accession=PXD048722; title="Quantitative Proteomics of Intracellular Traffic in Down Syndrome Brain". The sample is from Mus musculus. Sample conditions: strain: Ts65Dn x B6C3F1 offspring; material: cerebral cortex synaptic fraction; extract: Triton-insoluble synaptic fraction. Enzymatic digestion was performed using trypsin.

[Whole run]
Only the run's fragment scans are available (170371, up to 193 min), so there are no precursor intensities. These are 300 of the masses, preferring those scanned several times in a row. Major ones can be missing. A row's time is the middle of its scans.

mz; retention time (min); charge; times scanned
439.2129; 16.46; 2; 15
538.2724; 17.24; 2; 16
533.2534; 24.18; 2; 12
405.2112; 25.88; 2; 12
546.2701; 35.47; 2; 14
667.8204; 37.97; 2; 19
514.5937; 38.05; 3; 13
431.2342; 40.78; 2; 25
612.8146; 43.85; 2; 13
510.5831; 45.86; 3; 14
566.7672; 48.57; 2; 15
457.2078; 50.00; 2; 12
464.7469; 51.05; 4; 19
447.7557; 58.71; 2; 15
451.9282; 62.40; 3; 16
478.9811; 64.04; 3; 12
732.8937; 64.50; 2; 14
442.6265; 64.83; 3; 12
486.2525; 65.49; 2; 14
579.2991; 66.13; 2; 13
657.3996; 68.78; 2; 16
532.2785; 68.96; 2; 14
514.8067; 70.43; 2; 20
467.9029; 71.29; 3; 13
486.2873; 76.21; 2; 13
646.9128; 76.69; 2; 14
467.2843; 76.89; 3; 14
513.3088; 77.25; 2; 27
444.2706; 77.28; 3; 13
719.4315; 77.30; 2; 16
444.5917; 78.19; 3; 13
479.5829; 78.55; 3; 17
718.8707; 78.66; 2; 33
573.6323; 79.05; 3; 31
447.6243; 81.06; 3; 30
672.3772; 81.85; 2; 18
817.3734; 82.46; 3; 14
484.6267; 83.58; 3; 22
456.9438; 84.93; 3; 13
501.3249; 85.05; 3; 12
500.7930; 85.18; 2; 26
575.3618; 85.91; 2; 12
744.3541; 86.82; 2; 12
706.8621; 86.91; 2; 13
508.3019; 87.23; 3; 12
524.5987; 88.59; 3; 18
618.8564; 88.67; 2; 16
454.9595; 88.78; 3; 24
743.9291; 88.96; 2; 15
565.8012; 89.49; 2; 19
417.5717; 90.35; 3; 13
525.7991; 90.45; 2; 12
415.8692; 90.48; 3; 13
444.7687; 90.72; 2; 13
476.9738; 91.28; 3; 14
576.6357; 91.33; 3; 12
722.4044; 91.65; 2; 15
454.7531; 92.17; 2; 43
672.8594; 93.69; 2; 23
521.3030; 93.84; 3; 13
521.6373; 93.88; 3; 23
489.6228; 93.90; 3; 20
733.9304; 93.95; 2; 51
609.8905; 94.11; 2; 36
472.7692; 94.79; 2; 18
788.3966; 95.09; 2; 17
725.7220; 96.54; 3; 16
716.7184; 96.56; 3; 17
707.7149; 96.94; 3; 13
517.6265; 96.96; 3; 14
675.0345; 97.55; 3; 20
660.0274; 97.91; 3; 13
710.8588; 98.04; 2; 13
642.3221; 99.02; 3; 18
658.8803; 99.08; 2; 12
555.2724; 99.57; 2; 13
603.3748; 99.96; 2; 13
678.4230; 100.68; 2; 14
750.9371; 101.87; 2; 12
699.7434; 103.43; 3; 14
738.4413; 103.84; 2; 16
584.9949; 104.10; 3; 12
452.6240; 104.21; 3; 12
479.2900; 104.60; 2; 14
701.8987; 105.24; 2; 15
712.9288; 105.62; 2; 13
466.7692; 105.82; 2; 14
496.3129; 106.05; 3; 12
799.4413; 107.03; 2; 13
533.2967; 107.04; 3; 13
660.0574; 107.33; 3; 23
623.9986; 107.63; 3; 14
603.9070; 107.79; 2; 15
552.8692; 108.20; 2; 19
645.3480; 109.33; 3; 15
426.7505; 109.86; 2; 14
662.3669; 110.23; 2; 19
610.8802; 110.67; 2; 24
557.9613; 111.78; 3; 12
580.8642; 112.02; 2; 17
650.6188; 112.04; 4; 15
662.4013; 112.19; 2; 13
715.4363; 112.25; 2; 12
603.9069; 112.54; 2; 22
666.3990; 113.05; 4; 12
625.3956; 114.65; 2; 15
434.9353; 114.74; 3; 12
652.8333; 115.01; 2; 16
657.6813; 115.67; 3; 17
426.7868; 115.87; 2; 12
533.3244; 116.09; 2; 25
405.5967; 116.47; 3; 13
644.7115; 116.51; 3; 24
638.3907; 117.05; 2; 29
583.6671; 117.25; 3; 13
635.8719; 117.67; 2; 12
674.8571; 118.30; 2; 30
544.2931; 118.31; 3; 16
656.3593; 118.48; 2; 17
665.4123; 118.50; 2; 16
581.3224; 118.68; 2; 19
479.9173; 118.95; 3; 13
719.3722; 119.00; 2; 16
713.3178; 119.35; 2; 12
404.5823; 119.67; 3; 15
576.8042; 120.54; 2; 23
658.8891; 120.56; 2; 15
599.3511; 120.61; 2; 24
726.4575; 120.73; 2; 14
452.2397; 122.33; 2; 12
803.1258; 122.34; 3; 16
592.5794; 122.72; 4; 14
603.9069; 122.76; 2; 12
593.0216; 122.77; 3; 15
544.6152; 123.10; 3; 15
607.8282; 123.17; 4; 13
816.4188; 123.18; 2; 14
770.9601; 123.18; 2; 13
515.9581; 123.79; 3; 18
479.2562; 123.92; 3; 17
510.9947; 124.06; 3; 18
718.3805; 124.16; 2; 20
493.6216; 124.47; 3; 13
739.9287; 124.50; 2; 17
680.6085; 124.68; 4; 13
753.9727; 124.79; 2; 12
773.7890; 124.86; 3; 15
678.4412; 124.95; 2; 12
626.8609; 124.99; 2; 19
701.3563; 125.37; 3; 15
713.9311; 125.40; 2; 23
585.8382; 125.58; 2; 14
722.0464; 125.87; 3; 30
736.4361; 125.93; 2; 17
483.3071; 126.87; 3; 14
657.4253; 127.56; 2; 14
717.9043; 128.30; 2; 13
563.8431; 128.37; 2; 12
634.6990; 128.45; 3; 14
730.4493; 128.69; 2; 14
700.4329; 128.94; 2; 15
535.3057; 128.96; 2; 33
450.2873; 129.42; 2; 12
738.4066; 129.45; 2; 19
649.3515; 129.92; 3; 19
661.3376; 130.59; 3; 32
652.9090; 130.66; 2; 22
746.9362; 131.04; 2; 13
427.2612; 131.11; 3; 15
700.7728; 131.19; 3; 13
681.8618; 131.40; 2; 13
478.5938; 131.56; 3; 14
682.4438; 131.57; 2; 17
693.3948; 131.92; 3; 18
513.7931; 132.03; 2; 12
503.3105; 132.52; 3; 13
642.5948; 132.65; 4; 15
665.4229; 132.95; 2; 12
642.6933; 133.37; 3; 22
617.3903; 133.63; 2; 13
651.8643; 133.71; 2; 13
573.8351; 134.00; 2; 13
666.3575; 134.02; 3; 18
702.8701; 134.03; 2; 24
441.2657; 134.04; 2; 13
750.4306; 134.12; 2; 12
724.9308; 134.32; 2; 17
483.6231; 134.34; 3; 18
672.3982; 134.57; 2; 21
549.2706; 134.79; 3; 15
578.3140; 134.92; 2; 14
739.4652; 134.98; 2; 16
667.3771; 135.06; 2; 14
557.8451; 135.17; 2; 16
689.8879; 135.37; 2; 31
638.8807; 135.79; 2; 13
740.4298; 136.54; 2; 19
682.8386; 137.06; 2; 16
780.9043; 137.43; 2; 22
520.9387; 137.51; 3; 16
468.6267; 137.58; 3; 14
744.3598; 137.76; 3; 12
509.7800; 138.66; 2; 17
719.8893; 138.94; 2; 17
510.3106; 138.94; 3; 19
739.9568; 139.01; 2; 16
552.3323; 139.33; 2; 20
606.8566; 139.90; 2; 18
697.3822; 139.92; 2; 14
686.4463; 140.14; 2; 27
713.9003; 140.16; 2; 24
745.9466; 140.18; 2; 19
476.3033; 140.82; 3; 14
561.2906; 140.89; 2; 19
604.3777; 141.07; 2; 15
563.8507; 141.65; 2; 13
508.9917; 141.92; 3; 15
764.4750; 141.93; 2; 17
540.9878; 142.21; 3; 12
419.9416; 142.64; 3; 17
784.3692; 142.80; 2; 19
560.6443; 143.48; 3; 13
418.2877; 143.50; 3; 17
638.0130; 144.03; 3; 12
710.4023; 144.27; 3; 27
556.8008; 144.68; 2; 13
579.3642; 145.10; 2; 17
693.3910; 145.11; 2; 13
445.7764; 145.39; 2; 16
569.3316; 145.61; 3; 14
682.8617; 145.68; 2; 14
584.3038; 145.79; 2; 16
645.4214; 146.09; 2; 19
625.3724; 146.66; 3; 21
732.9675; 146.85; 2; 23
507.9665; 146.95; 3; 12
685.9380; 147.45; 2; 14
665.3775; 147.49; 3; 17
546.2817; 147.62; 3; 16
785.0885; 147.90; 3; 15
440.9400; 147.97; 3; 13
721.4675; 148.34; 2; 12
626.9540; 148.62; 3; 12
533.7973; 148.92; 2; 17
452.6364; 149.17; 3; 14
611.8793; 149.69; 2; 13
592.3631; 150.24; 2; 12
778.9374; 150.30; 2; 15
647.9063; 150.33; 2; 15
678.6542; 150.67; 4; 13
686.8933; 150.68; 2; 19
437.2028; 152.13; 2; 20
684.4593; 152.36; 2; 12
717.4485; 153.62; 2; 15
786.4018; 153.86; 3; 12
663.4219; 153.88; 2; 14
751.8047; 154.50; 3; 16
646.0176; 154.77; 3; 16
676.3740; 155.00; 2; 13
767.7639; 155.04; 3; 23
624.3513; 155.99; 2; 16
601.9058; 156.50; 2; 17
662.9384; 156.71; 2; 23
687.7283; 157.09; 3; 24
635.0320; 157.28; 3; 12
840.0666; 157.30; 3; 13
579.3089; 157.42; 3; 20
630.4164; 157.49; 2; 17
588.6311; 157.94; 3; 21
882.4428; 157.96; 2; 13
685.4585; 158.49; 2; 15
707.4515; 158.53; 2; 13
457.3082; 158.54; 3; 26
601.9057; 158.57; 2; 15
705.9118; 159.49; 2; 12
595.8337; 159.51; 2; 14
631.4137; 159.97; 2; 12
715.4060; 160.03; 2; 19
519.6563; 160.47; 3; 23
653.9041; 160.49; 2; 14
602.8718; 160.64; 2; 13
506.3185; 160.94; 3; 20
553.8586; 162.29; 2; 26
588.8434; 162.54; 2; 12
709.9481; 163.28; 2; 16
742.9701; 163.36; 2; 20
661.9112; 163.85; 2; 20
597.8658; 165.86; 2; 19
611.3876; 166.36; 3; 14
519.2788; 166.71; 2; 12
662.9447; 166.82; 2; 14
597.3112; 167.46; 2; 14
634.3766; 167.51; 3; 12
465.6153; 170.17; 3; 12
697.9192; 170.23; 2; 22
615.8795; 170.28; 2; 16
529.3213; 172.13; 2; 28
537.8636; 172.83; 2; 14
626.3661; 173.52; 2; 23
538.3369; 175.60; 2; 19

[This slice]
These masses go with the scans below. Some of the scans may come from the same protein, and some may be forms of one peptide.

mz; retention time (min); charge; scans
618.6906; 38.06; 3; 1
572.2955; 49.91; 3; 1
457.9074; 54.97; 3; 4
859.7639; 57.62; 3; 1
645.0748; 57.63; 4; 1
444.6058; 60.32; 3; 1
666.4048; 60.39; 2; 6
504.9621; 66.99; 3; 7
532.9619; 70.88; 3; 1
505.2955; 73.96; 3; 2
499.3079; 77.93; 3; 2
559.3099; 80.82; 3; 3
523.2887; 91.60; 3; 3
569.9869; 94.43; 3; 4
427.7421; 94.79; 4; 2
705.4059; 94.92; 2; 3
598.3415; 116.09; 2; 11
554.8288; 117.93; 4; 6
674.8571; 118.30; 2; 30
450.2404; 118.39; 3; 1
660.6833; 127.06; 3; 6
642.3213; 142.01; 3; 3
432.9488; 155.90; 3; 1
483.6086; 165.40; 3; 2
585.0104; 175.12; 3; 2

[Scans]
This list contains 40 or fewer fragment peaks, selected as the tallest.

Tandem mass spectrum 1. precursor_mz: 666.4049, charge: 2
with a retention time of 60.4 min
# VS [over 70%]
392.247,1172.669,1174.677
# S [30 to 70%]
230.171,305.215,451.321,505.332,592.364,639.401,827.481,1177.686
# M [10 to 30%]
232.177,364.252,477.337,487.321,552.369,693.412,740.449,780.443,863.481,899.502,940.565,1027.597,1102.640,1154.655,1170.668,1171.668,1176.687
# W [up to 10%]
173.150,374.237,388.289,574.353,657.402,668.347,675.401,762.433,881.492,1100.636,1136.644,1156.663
Sequence: (+304.21)-SISTSTK(+304.21)
Match probability: 0.99
Not ruled out: none close
From: DnaJ homolog subfamily B member 6 (Dnajb6, O54946)
Peaks accounted for:
ion	m/z
y1	451.321
y2	552.369
y3	639.401
y4	740.449
y5	827.481
y6	940.565
b1	392.247
b2	505.332
b3	592.364
b4	693.412
b5	780.443
b6	881.492
b2-H2O	487.321
b3-H2O	574.353
b4-H2O	675.401
b5-H2O	762.433
b6-H2O	863.481
a1	364.252
a2	477.337
prec-H2O++	657.402
whole tag	305.215

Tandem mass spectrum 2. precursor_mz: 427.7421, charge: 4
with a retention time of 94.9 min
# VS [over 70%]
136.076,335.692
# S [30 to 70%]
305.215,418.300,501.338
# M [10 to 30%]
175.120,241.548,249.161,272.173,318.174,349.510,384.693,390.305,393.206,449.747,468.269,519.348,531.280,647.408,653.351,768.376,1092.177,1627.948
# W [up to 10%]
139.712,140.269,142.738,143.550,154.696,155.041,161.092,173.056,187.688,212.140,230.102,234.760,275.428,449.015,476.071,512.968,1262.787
Sequence: (+304.21)-LTQYIDGQGRPR
Match probability: 0.99
Not ruled out: none close
From: Calcium/calmodulin-dependent protein kinase type II subunit beta (Camk2b, P28652) (or a close relative)
Peaks accounted for:
ion	m/z
y1	175.120
y2	272.173
y6++	335.692
y7++	393.206
y8++	449.747
y9++	531.280
b1	418.300
b2	519.348
b3	647.408
y4-NH3	468.269
y6-NH3	653.351
y7-NH3	768.376
y7-NH3++	384.693
b2-H2O	501.338
a1	390.305
internal DG	173.056
Imm-Y	136.076
whole tag	305.215

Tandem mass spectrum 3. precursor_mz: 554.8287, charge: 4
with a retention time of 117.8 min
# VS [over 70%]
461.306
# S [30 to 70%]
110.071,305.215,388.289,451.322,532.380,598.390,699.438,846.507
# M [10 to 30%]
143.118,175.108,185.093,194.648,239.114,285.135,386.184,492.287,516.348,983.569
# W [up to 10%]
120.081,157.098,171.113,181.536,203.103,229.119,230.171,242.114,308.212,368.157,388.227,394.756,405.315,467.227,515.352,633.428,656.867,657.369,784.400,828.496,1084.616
Sequence: VK(+304.21)TTGIVETHFTFK(+304.21)
Match probability: 0.99
Not ruled out: none close
From: Guanine nucleotide-binding protein G(o) subunit alpha (Gnao1, P18872) (or a close relative)
Peaks accounted for:
ion	m/z
y1	451.322
y2	598.390
y3	699.438
y4	846.507
y5	983.569
y5++	492.287
y6	1084.616
y8++	656.867
b2	532.380
b3	633.428
y4-H2O	828.496
b2-NH3	515.352
b3-H2O++	308.212
internal GI-CO	143.118
internal GI	171.113
internal TT-CO	175.108
internal TT-H2O	185.093
internal TT	203.103
internal VE	229.119
internal TH	239.114
internal HF	285.135
internal ETH	368.157
internal THF	386.184
internal VETH	467.227
Imm-H	110.071
Imm-F	120.081
whole tag	305.215
y8++ iso1	657.369

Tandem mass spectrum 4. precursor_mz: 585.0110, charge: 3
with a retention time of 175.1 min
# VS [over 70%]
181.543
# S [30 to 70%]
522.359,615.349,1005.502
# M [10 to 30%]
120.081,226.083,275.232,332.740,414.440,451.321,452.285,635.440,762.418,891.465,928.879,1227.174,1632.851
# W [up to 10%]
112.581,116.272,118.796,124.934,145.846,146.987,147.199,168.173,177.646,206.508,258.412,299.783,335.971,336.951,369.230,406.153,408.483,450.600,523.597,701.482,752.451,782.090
Sequence: (+304.21)-FYFENLLAK(+304.21)
Match probability: 0.99
Not ruled out: none close
From: Calcium/calmodulin-dependent protein kinase type II subunit beta (Camk2b, P28652)
Peaks accounted for:
ion	m/z
y1	451.321
y2	522.359
y3	635.440
b1	452.285
b2	615.349
b3	762.418
b4	891.465
b5	1005.502
Imm-F	120.081

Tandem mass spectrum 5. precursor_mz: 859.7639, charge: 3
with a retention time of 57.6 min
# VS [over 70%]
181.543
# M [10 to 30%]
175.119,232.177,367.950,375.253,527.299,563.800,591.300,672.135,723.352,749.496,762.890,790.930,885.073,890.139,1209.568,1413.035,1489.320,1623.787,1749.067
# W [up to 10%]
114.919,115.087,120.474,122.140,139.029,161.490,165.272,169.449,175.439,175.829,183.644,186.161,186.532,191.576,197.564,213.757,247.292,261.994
Sequence: (+304.21)-ESSDSTNTTIEDEDAK(+304.21)AR
Match probability: 0.60
Not ruled out: none close
From: Calcium/calmodulin-dependent protein kinase type II subunit beta (Camk2b, P28652), if the peptide is right
Peaks accounted for:
ion	m/z
y1	175.119
y4	749.496
y4++	375.253
b4	723.352
b9-H2O	1209.568

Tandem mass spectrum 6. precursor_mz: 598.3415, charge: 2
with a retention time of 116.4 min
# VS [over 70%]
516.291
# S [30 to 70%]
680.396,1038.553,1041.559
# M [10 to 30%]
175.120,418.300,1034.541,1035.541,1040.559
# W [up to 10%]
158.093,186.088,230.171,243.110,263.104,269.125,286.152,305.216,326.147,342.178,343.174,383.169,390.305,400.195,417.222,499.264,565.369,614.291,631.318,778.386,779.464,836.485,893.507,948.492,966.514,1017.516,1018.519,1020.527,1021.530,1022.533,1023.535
Sequence: (+304.21)-LFDVGGQR
Match probability: 0.99
Not ruled out: none close
From: Guanine nucleotide-binding protein G(o) subunit alpha (Gnao1, P18872)
Peaks accounted for:
ion	m/z
y1	175.120
y4	417.222
y5	516.291
y6	631.318
y7	778.386
b1	418.300
b2	565.369
b3	680.396
b4	779.464
b5	836.485
b6	893.507
y1-NH3	158.093
y2-NH3	286.152
y3-NH3	343.174
y4-NH3	400.195
y5-NH3	499.264
y6-NH3	614.291
a1	390.305
internal GQ	186.088
internal GGQ	243.110
internal FD	263.104
internal VGGQ	342.178
whole tag	305.216

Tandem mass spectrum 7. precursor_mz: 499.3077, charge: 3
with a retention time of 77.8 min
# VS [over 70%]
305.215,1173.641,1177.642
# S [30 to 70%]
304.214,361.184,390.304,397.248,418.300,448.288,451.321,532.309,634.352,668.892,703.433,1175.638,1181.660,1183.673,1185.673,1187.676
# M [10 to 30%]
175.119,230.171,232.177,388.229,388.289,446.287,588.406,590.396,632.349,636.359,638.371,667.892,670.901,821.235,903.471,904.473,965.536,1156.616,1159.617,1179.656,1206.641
Sequence: (+304.21)-IIGDADRK(+304.21)
Match probability: 0.99
Not ruled out: none close
From: Nuclease EXOG, mitochondrial (Exog, Q8C163)
Peaks accounted for:
ion	m/z
y1	451.321
y2++	304.214
y4++	397.248
y6	965.536
b1	418.300
b3	588.406
b4	703.433
y2-NH3	590.396
a1	390.304
whole tag	305.215

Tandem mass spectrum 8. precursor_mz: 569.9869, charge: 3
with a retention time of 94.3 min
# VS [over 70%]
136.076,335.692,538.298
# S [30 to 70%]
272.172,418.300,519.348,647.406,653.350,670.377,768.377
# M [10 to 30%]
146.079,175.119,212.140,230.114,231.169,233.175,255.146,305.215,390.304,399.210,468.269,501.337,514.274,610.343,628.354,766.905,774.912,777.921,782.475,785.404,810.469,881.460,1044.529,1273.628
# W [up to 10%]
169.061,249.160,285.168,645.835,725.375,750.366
The same neutral mass as scan 2, in a different charge state. Shared peaks include scan 2's b1, b2, b3, y1, y2 and y6++.
Sequence: (+304.21)-LTQYIDGQGRPR
Match probability: 0.99
Not ruled out: none close
From: Calcium/calmodulin-dependent protein kinase type II subunit beta (Camk2b, P28652) (or a close relative)
Peaks accounted for:
ion	m/z
y1	175.119
y2	272.172
y6	670.377
y6++	335.692
y7	785.404
y11++	645.835
b1	418.300
b2	519.348
b3	647.406
b4	810.469
y2-NH3	255.146
y4-NH3	468.269
y6-NH3	653.350
y7-NH3	768.377
y8-NH3	881.460
y9-NH3	1044.529
y11-NH3	1273.628
b2-H2O	501.337
a1	390.304
a4	782.475
internal TQ	230.114
internal GQGR	399.210
Imm-Y	136.076
whole tag	305.215

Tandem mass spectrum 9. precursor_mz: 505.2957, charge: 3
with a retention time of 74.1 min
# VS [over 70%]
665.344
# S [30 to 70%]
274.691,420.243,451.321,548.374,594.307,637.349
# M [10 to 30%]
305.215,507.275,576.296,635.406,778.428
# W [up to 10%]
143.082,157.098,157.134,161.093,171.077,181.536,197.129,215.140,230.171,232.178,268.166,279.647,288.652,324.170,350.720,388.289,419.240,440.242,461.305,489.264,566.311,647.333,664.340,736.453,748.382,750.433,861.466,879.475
Sequence: (+304.21)-N(+0.98)SSAITSPK(+304.21)
Match probability: 0.99
Not ruled out: none close
From: Calcium/calmodulin-dependent protein kinase type II subunit beta (Camk2b, P28652)
Peaks accounted for:
ion	m/z
y1	451.321
y2	548.374
y2++	274.691
y3	635.406
y4	736.453
b1	420.243
b2	507.275
b3	594.307
b4	665.344
b5	778.428
b6	879.475
b2-H2O	489.264
b3-H2O	576.296
b4-H2O	647.333
b6-H2O	861.466
a3	566.311
a4	637.349
a5	750.433
internal IT-H2O	197.129
internal IT	215.140
whole tag	305.215

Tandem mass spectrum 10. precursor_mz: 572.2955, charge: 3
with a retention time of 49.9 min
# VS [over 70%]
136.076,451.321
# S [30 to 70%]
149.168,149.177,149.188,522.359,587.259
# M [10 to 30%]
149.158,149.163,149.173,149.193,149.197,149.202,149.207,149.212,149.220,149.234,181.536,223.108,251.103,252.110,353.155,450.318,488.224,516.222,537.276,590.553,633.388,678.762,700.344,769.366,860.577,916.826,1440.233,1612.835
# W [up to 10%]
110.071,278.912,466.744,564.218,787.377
Sequence: YTNHALSYDQAK(+304.21)
Match probability: 0.99
Not ruled out: none close
From: Nuclease EXOG, mitochondrial (Exog, Q8C163)
Peaks accounted for:
ion	m/z
y1	451.321
y2	522.359
b4	516.222
b5	587.259
b6	700.344
b7	787.377
y3-NH3	633.388
b7-H2O	769.366
a4	488.224
internal SY-CO	223.108
internal SY	251.103
internal NH	252.110
internal TNH	353.155
Imm-H	110.071
Imm-Y	136.076

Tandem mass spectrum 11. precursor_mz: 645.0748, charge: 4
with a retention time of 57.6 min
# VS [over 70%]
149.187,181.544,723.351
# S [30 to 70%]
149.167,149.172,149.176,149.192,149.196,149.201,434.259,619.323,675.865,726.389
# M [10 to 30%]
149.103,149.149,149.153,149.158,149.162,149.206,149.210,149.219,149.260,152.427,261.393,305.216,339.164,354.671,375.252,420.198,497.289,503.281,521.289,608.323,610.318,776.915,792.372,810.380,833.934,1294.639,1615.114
Sequence: (+304.21)-ESSDSTNTTIEDEDAK(+304.21)AR
Match probability: 0.99
Not ruled out: none close
From: Calcium/calmodulin-dependent protein kinase type II subunit beta (Camk2b, P28652)
Peaks accounted for:
ion	m/z
y4++	375.252
y6++	497.289
y8++	619.323
y9++	675.865
y10++	726.389
y11++	776.915
y12++	833.934
b1	434.259
b2	521.289
b3	608.323
b4	723.351
b5	810.380
y8-H2O++	610.318
b2-H2O	503.281
b5-H2O	792.372
whole tag	305.216

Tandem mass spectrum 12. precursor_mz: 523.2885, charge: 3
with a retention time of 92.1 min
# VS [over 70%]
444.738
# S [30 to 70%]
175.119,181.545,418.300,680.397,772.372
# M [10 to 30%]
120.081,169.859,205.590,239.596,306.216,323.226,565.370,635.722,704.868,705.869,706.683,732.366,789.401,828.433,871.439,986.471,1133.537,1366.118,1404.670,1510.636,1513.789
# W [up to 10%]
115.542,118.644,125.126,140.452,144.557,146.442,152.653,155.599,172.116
Relative to scan 6, the neutral mass is about 372.18 Da heavier. Recurring here: scan 6's b1, b2, b3 and y1. Shifted by that mass: scan 6's y4 to 789.401 (y7 here).
Sequence: (+304.21)-LFDVGGQRSER
Match probability: 0.99
Not ruled out: none close
From: Guanine nucleotide-binding protein G(o) subunit alpha (Gnao1, P18872)
Peaks accounted for:
ion	m/z
y1	175.119
y7	789.401
y8++	444.738
b1	418.300
b2	565.370
b3	680.397
y7-NH3	772.372
y8-NH3	871.439
y9-NH3	986.471
y10-NH3	1133.537
Imm-F	120.081

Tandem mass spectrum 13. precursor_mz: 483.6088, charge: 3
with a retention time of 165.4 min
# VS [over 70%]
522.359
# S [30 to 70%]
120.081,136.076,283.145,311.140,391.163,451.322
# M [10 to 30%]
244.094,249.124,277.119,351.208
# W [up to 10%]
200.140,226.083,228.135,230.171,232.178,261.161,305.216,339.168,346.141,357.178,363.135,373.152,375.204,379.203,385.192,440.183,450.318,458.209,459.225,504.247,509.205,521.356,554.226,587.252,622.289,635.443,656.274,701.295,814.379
Against scan 4, this peptide measures about 304.21 Da lighter. The peaks in common include that scan's y1, y2 and y3. Moved by the same mass: scan 4's b2 to 311.140, b3 to 458.209, b4 to 587.252, b5 to 701.295.
Sequence: FYFENLLAK(+304.21)
Match probability: 0.99
Not ruled out: none close
From: Calcium/calmodulin-dependent protein kinase type II subunit beta (Camk2b, P28652)
Peaks accounted for:
ion	m/z
y1	451.322
y2	522.359
y3	635.443
b2	311.140
b3	458.209
b4	587.252
b5	701.295
b6	814.379
a2	283.145
internal NL-CO	200.140
internal EN-H2O	226.083
internal NL	228.135
internal EN	244.094
internal FE-CO	249.124
internal FE	277.119
internal ENL-H2O	339.168
internal ENL	357.178
internal FEN-H2O	373.152
internal FEN	391.163
internal YFE	440.183
internal FENL	504.247
internal YFEN	554.226
Imm-F	120.081
Imm-Y	136.076
whole tag	305.216

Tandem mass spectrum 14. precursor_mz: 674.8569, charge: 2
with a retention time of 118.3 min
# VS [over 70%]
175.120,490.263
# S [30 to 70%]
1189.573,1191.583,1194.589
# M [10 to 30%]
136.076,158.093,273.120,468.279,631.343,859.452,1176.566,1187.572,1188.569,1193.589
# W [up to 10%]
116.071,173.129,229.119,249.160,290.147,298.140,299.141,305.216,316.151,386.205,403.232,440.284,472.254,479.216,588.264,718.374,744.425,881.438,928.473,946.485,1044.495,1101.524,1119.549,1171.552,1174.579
Sequence: (+304.21)-YYLDSLDR
Match probability: 0.99
Not ruled out: none close
From: Guanine nucleotide-binding protein G(o) subunit alpha (Gnao1, P18872)
Peaks accounted for:
ion	m/z
y1	175.120
y2	290.147
y3	403.232
y4	490.263
y6	718.374
y7	881.438
b1	468.279
b2	631.343
b3	744.425
b4	859.452
b5	946.485
y1-NH3	158.093
y2-NH3	273.120
y3-NH3	386.205
y4-H2O	472.254
y5-NH3	588.264
b5-H2O	928.473
a1	440.284
internal LD	229.119
internal LDS-H2O	298.140
internal LDS	316.151
internal YLDS	479.216
Imm-Y	136.076
whole tag	305.216

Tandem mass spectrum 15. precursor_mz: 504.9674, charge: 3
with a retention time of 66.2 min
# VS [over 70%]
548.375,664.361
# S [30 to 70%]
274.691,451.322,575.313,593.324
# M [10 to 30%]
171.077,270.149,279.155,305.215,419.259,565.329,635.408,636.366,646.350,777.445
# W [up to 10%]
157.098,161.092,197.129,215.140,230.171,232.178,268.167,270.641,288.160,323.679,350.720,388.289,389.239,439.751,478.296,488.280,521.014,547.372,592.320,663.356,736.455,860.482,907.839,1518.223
Relative to scan 9, the neutral mass is about 0.98 Da lighter. Recurring here: scan 9's y1, y2, y2++, y3 and y4. Shifted by that mass: scan 9's b1 to 419.259, b3 to 593.324, b4 to 664.361, b5 to 777.445.
Sequence: (+304.21)-NSSAITSPK(+304.21)
Match probability: 0.99
Not ruled out: none close
From: Calcium/calmodulin-dependent protein kinase type II subunit beta (Camk2b, P28652)
Peaks accounted for:
ion	m/z
y1	451.322
y2	548.375
y2++	274.691
y3	635.408
y4	736.455
b1	419.259
b3	593.324
b4	664.361
b5	777.445
b2-H2O	488.280
b3-H2O	575.313
b4-H2O	646.350
b6-H2O	860.482
a2	478.296
a3	565.329
a4	636.366
internal IT-H2O	197.129
internal IT	215.140
whole tag	305.215

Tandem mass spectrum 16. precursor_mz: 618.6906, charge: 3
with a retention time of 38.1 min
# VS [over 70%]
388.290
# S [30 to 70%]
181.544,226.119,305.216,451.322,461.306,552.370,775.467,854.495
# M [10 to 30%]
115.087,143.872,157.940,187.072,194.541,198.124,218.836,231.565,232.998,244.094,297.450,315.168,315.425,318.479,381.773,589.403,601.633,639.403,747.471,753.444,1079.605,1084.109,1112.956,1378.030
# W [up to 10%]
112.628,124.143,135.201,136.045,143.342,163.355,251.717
Sequence: ADGVK(+304.21)PQTNSTK(+304.21)
Match probability: 0.99
Not ruled out: none close
From: Calcium/calmodulin-dependent protein kinase type II subunit beta (Camk2b, P28652)
Peaks accounted for:
ion	m/z
y1	451.322
y2	552.370
y3	639.403
y4	753.444
y5	854.495
y7	1079.605
b2	187.072
b3	244.094
b5	775.467
a5	747.471
internal GVK(+304.21)	589.403
whole tag	305.216

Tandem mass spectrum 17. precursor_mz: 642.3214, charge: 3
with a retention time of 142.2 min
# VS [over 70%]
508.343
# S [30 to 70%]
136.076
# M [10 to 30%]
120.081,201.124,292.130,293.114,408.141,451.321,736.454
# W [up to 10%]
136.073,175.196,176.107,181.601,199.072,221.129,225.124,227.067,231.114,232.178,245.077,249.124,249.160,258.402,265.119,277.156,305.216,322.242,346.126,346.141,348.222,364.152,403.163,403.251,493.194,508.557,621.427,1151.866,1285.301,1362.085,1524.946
Sequence: FTDEYQLYEDIGK(+304.21)
Match probability: 0.99
Not ruled out: none close
From: Calcium/calmodulin-dependent protein kinase type II subunit beta (Camk2b, P28652)
Peaks accounted for:
ion	m/z
y1	451.321
y2	508.343
y3	621.427
y4	736.454
b2	249.124
b3	364.152
b4	493.194
b2-H2O	231.114
b3-H2O	346.141
a2	221.129
internal DE-H2O	227.067
internal DE	245.077
internal LY-CO	249.160
internal EY-CO	265.119
internal LY	277.156
internal YQ	292.130
internal EY	293.114
internal TDE	346.126
internal DEY	408.141
Imm-F	120.081
Imm-Y	136.076
whole tag	305.216

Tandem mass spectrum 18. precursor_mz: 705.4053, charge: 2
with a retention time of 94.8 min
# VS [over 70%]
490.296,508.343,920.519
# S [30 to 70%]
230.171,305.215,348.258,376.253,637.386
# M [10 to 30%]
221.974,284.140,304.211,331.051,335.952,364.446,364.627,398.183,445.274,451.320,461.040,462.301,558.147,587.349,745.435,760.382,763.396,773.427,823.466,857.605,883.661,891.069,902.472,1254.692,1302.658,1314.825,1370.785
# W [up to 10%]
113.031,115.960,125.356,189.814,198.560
Sequence: (+304.21)-ANPWEGK(+304.21)
Match probability: 0.99
Not ruled out: none close
From: Aflatoxin B1 aldehyde reductase member 2 (Akr7a2, Q8CG76)
Peaks accounted for:
ion	m/z
y1	451.320
y2	508.343
y3	637.386
y4	823.466
y5	920.519
b1	376.253
b2	490.296
b3	587.349
b4	773.427
b5	902.472
a1	348.258
a2	462.301
a4	745.435
internal PW	284.140
internal NPW	398.183
whole tag	305.215

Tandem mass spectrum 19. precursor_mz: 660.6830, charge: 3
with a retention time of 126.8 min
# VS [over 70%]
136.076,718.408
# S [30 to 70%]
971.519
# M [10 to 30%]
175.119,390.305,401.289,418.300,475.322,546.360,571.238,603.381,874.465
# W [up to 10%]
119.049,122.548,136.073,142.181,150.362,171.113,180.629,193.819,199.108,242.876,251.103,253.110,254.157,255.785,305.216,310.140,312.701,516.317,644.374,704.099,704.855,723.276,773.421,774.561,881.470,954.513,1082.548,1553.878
Sequence: (+304.21)-IGAGDYQPTEQDILR
Match probability: 0.99
Not ruled out: none close
From: Guanine nucleotide-binding protein G(o) subunit alpha (Gnao1, P18872)
Peaks accounted for:
ion	m/z
y1	175.119
y3	401.289
y4	516.317
y5	644.374
y6	773.421
y7	874.465
y8	971.519
b1	418.300
b2	475.322
b3	546.360
b4	603.381
b5	718.408
b6	881.470
y9-NH3	1082.548
a1	390.305
internal PT-CO	171.113
internal PT	199.108
internal PTEQD	571.238
Imm-Y	136.076
whole tag	305.216

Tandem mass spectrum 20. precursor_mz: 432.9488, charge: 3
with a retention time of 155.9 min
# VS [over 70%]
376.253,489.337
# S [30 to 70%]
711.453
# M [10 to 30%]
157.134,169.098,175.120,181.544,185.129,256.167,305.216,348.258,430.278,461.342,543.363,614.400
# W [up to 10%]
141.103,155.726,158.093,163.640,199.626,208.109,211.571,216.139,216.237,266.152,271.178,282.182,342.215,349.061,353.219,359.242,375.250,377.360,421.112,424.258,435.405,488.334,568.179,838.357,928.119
Sequence: (+304.21)-ALPPALAALR
Match probability: 0.99
Not ruled out: none close
From: Geranylgeranyl transferase type-2 subunit alpha (Rabggta, Q9JHK4)
Peaks accounted for:
ion	m/z
y1	175.120
y3	359.242
y4	430.278
y5	543.363
y6	614.400
y7	711.453
b1	376.253
b2	489.337
y1-NH3	158.093
y2-NH3	271.178
y3-NH3	342.215
a1	348.258
a2	461.342
internal PA-CO	141.103
internal AL-CO	157.134
internal PA	169.098
internal AL	185.129
internal ALA	256.167
internal PPA	266.152
internal PAL	282.182
internal PALA	353.219
internal PALAA	424.258
whole tag	305.216

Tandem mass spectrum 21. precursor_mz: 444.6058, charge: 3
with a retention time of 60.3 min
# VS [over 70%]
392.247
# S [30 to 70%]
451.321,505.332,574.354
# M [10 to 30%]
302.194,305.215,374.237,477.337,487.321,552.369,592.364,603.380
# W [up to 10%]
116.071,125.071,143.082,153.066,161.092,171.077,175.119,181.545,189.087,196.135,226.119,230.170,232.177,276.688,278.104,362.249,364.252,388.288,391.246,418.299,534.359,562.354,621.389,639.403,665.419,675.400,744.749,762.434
The same neutral mass as scan 1, in a different charge state and at about the same time. Shared peaks include that scan's b1, b2, b3, y1, y2 and y3.
Sequence: (+304.21)-SISTSTK(+304.21)
Match probability: 0.98
Not ruled out: none close
From: DnaJ homolog subfamily B member 6 (Dnajb6, O54946)
Peaks accounted for:
ion	m/z
y1	451.321
y2	552.369
y2++	276.688
y3	639.403
b1	392.247
b2	505.332
b3	592.364
y2-H2O	534.359
y3-H2O	621.389
b2-H2O	487.321
b3-H2O	574.354
b4-H2O	675.400
b5-H2O	762.434
a1	364.252
a2	477.337
internal ST-CO	161.092
internal ST-H2O	171.077
internal ST	189.087
whole tag	305.215

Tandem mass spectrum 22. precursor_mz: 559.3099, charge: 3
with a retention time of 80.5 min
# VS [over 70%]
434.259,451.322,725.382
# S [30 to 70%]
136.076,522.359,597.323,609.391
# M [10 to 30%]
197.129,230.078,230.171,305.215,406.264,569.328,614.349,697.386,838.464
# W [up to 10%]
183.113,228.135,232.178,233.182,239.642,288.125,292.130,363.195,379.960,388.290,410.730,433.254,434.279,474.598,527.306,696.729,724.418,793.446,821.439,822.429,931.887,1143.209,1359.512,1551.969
Sequence: (+304.21)-EYQLNDSAK(+304.21)
Match probability: 0.99
Not ruled out: none close
From: Guanine nucleotide-binding protein G(o) subunit alpha (Gnao1, P18872)
Peaks accounted for:
ion	m/z
y1	451.322
y2	522.359
y3	609.391
y4	724.418
b1	434.259
b2	597.323
b3	725.382
b4	838.464
y5-H2O++	410.730
b4-NH3	821.439
a1	406.264
a2	569.328
a3	697.386
internal LN	228.135
internal ND	230.078
internal YQ	292.130
Imm-Y	136.076
whole tag	305.215

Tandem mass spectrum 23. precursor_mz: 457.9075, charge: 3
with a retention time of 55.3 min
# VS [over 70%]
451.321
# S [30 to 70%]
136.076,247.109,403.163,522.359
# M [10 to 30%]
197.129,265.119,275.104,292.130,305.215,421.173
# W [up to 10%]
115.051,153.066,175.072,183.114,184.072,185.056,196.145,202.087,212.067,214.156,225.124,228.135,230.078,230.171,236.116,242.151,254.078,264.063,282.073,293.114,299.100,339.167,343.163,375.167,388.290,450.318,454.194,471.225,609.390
Relative to scan 22, this peptide measures about 304.21 Da lighter. Recurring here: that scan's y1, y2 and y3. Shifted by that mass: scan 22's b2 to 293.114, b3 to 421.173.
Sequence: EYQLNDSAK(+304.21)
Match probability: 0.99
Not ruled out: none close
From: Guanine nucleotide-binding protein G(o) subunit alpha (Gnao1, P18872)
Peaks accounted for:
ion	m/z
y1	451.321
y2	522.359
y3	609.390
b2	293.114
b3	421.173
b2-H2O	275.104
b3-H2O	403.163
a2	265.119
internal QL-CO	214.156
internal LN	228.135
internal ND	230.078
internal QL	242.151
internal YQ	292.130
internal LND	343.163
Imm-Y	136.076
whole tag	305.215

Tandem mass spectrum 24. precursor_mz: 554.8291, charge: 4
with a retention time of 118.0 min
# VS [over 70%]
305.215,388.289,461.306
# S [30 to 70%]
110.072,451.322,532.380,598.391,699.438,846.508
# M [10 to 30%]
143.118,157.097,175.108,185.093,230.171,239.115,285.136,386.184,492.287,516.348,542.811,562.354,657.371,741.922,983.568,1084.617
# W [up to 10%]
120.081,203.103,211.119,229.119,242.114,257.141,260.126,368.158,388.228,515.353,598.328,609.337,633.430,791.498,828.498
The same precursor as scan 3 and at about the same time. The peaks in common include that scan's b3, y1, y2, y3, y4, y5, y5++ and y6.
Sequence: VK(+304.21)TTGIVETHFTFK(+304.21)
Match probability: 0.99
Not ruled out: none close
From: Guanine nucleotide-binding protein G(o) subunit alpha (Gnao1, P18872) (or a close relative)
Peaks accounted for:
ion	m/z
y1	451.322
y2	598.391
y3	699.438
y4	846.508
y5	983.568
y5++	492.287
y6	1084.617
y6++	542.811
y10++	741.922
b2	532.380
b3	633.430
b5	791.498
y4-H2O	828.498
y7-H2O++	598.328
b2-NH3	515.353
internal TT-CO	175.108
internal TT-H2O	185.093
internal TT	203.103
internal TH-CO	211.119
internal VE	229.119
internal TH	239.115
internal TTG-H2O	242.114
internal HF-CO	257.141
internal TTG	260.126
internal HF	285.136
internal ETH	368.158
internal THF	386.184
Imm-H	110.072
Imm-F	120.081
whole tag	305.215

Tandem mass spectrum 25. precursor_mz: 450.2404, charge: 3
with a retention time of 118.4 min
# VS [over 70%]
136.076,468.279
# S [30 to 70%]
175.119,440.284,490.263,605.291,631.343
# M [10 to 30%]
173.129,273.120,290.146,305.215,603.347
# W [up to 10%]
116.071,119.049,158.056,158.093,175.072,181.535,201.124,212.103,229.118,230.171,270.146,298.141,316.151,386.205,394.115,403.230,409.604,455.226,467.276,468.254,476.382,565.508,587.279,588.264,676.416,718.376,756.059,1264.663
The same neutral mass as scan 14, in a different charge state and at about the same time. The peaks in common include scan 14's b1, b2, y1, y2, y3, y4 and y6.
Sequence: (+304.21)-YYLDSLDR
Match probability: 0.99
Not ruled out: none close
From: Guanine nucleotide-binding protein G(o) subunit alpha (Gnao1, P18872)
Peaks accounted for:
ion	m/z
y1	175.119
y2	290.146
y3	403.230
y4	490.263
y5	605.291
y6	718.376
b1	468.279
b2	631.343
y1-NH3	158.093
y2-NH3	273.120
y3-NH3	386.205
y5-H2O	587.279
y5-NH3	588.264
a1	440.284
a2	603.347
internal SL-CO	173.129
internal SL	201.124
internal LD	229.118
internal LDS-H2O	298.141
internal LDS	316.151
Imm-Y	136.076
whole tag	305.215

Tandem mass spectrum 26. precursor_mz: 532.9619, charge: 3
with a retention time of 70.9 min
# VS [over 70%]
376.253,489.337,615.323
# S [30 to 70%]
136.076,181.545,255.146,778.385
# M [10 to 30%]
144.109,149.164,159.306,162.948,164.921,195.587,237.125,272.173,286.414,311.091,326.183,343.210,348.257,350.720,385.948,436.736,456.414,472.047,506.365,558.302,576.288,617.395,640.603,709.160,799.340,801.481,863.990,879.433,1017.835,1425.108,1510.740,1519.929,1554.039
Sequence: (+304.21)-ALQTTYGTNAPR
Match probability: 0.99
Not ruled out: none close
From: Aflatoxin B1 aldehyde reductase member 2 (Akr7a2, Q8CG76)
Peaks accounted for:
ion	m/z
y2	272.173
y3	343.210
y5	558.302
y6	615.323
y7	778.385
y8	879.433
b1	376.253
b2	489.337
b3	617.395
y2-NH3	255.146
y3-NH3	326.183
b5-H2O	801.481
a1	348.257
Imm-Y	136.076

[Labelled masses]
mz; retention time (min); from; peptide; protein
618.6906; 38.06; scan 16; ADGVK(+304.21)PQTNSTK(+304.21); Camk2b
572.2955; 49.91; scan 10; YTNHALSYDQAK(+304.21); Exog
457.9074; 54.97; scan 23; EYQLNDSAK(+304.21); Gnao1
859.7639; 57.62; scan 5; (+304.21)-ESSDSTNTTIEDEDAK(+304.21)AR (uncertain); Camk2b, if the peptide is right
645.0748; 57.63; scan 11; (+304.21)-ESSDSTNTTIEDEDAK(+304.21)AR; Camk2b
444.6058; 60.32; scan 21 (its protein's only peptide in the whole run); (+304.21)-SISTSTK(+304.21); Dnajb6 (rests on one peptide)
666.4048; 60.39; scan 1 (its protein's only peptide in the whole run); (+304.21)-SISTSTK(+304.21); Dnajb6 (rests on one peptide)
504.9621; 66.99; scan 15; (+304.21)-NSSAITSPK(+304.21); Camk2b
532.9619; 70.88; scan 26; (+304.21)-ALQTTYGTNAPR; Akr7a2
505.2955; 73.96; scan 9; (+304.21)-N(+0.98)SSAITSPK(+304.21); Camk2b
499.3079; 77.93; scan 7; (+304.21)-IIGDADRK(+304.21); Exog
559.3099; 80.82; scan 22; (+304.21)-EYQLNDSAK(+304.21); Gnao1
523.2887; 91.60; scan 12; (+304.21)-LFDVGGQRSER; Gnao1
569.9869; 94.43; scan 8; (+304.21)-LTQYIDGQGRPR; Camk2b (or a close relative)
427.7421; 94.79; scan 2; (+304.21)-LTQYIDGQGRPR; Camk2b (or a close relative)
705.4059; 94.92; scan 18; (+304.21)-ANPWEGK(+304.21); Akr7a2
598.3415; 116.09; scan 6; (+304.21)-LFDVGGQR; Gnao1
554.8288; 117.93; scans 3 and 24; VK(+304.21)TTGIVETHFTFK(+304.21); Gnao1 (or a close relative)
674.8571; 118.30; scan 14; (+304.21)-YYLDSLDR; Gnao1
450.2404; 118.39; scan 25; (+304.21)-YYLDSLDR; Gnao1
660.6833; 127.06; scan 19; (+304.21)-IGAGDYQPTEQDILR; Gnao1
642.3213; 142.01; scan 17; FTDEYQLYEDIGK(+304.21); Camk2b
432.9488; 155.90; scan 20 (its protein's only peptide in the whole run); (+304.21)-ALPPALAALR; Rabggta (rests on one peptide)
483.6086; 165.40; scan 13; FYFENLLAK(+304.21); Camk2b
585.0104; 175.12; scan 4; (+304.21)-FYFENLLAK(+304.21); Camk2b

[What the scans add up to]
- Scans 2, 4, 8, 9, 11, 13, 15, 16 and 17: 6 peptides of Calcium/calmodulin-dependent protein kinase type II subunit beta (Camk2b, P28652). These scans cover residues 10-22, 349-369, 393-410, 461-469 and 498-509 of its 542 residues. 1 of the peptides could also come from a close relative. Scan 5 may belong here too.
- Scans 3, 6, 12, 14, 19, 22, 23, 24 and 25: 6 peptides of Guanine nucleotide-binding protein G(o) subunit alpha (Gnao1, P18872). These scans cover residues 146-177, 180-193 and 199-209 of its 354 residues. 1 of the peptides could also come from a close relative.
- Scans 7 and 10: 2 peptides of Nuclease EXOG, mitochondrial (Exog, Q8C163). These scans cover residues 77-88 and 103-110 of its 368 residues.
- Scans 18 and 26: 2 peptides of Aflatoxin B1 aldehyde reductase member 2 (Akr7a2, Q8CG76). These scans cover residues 114-120 and 287-298 of its 367 residues.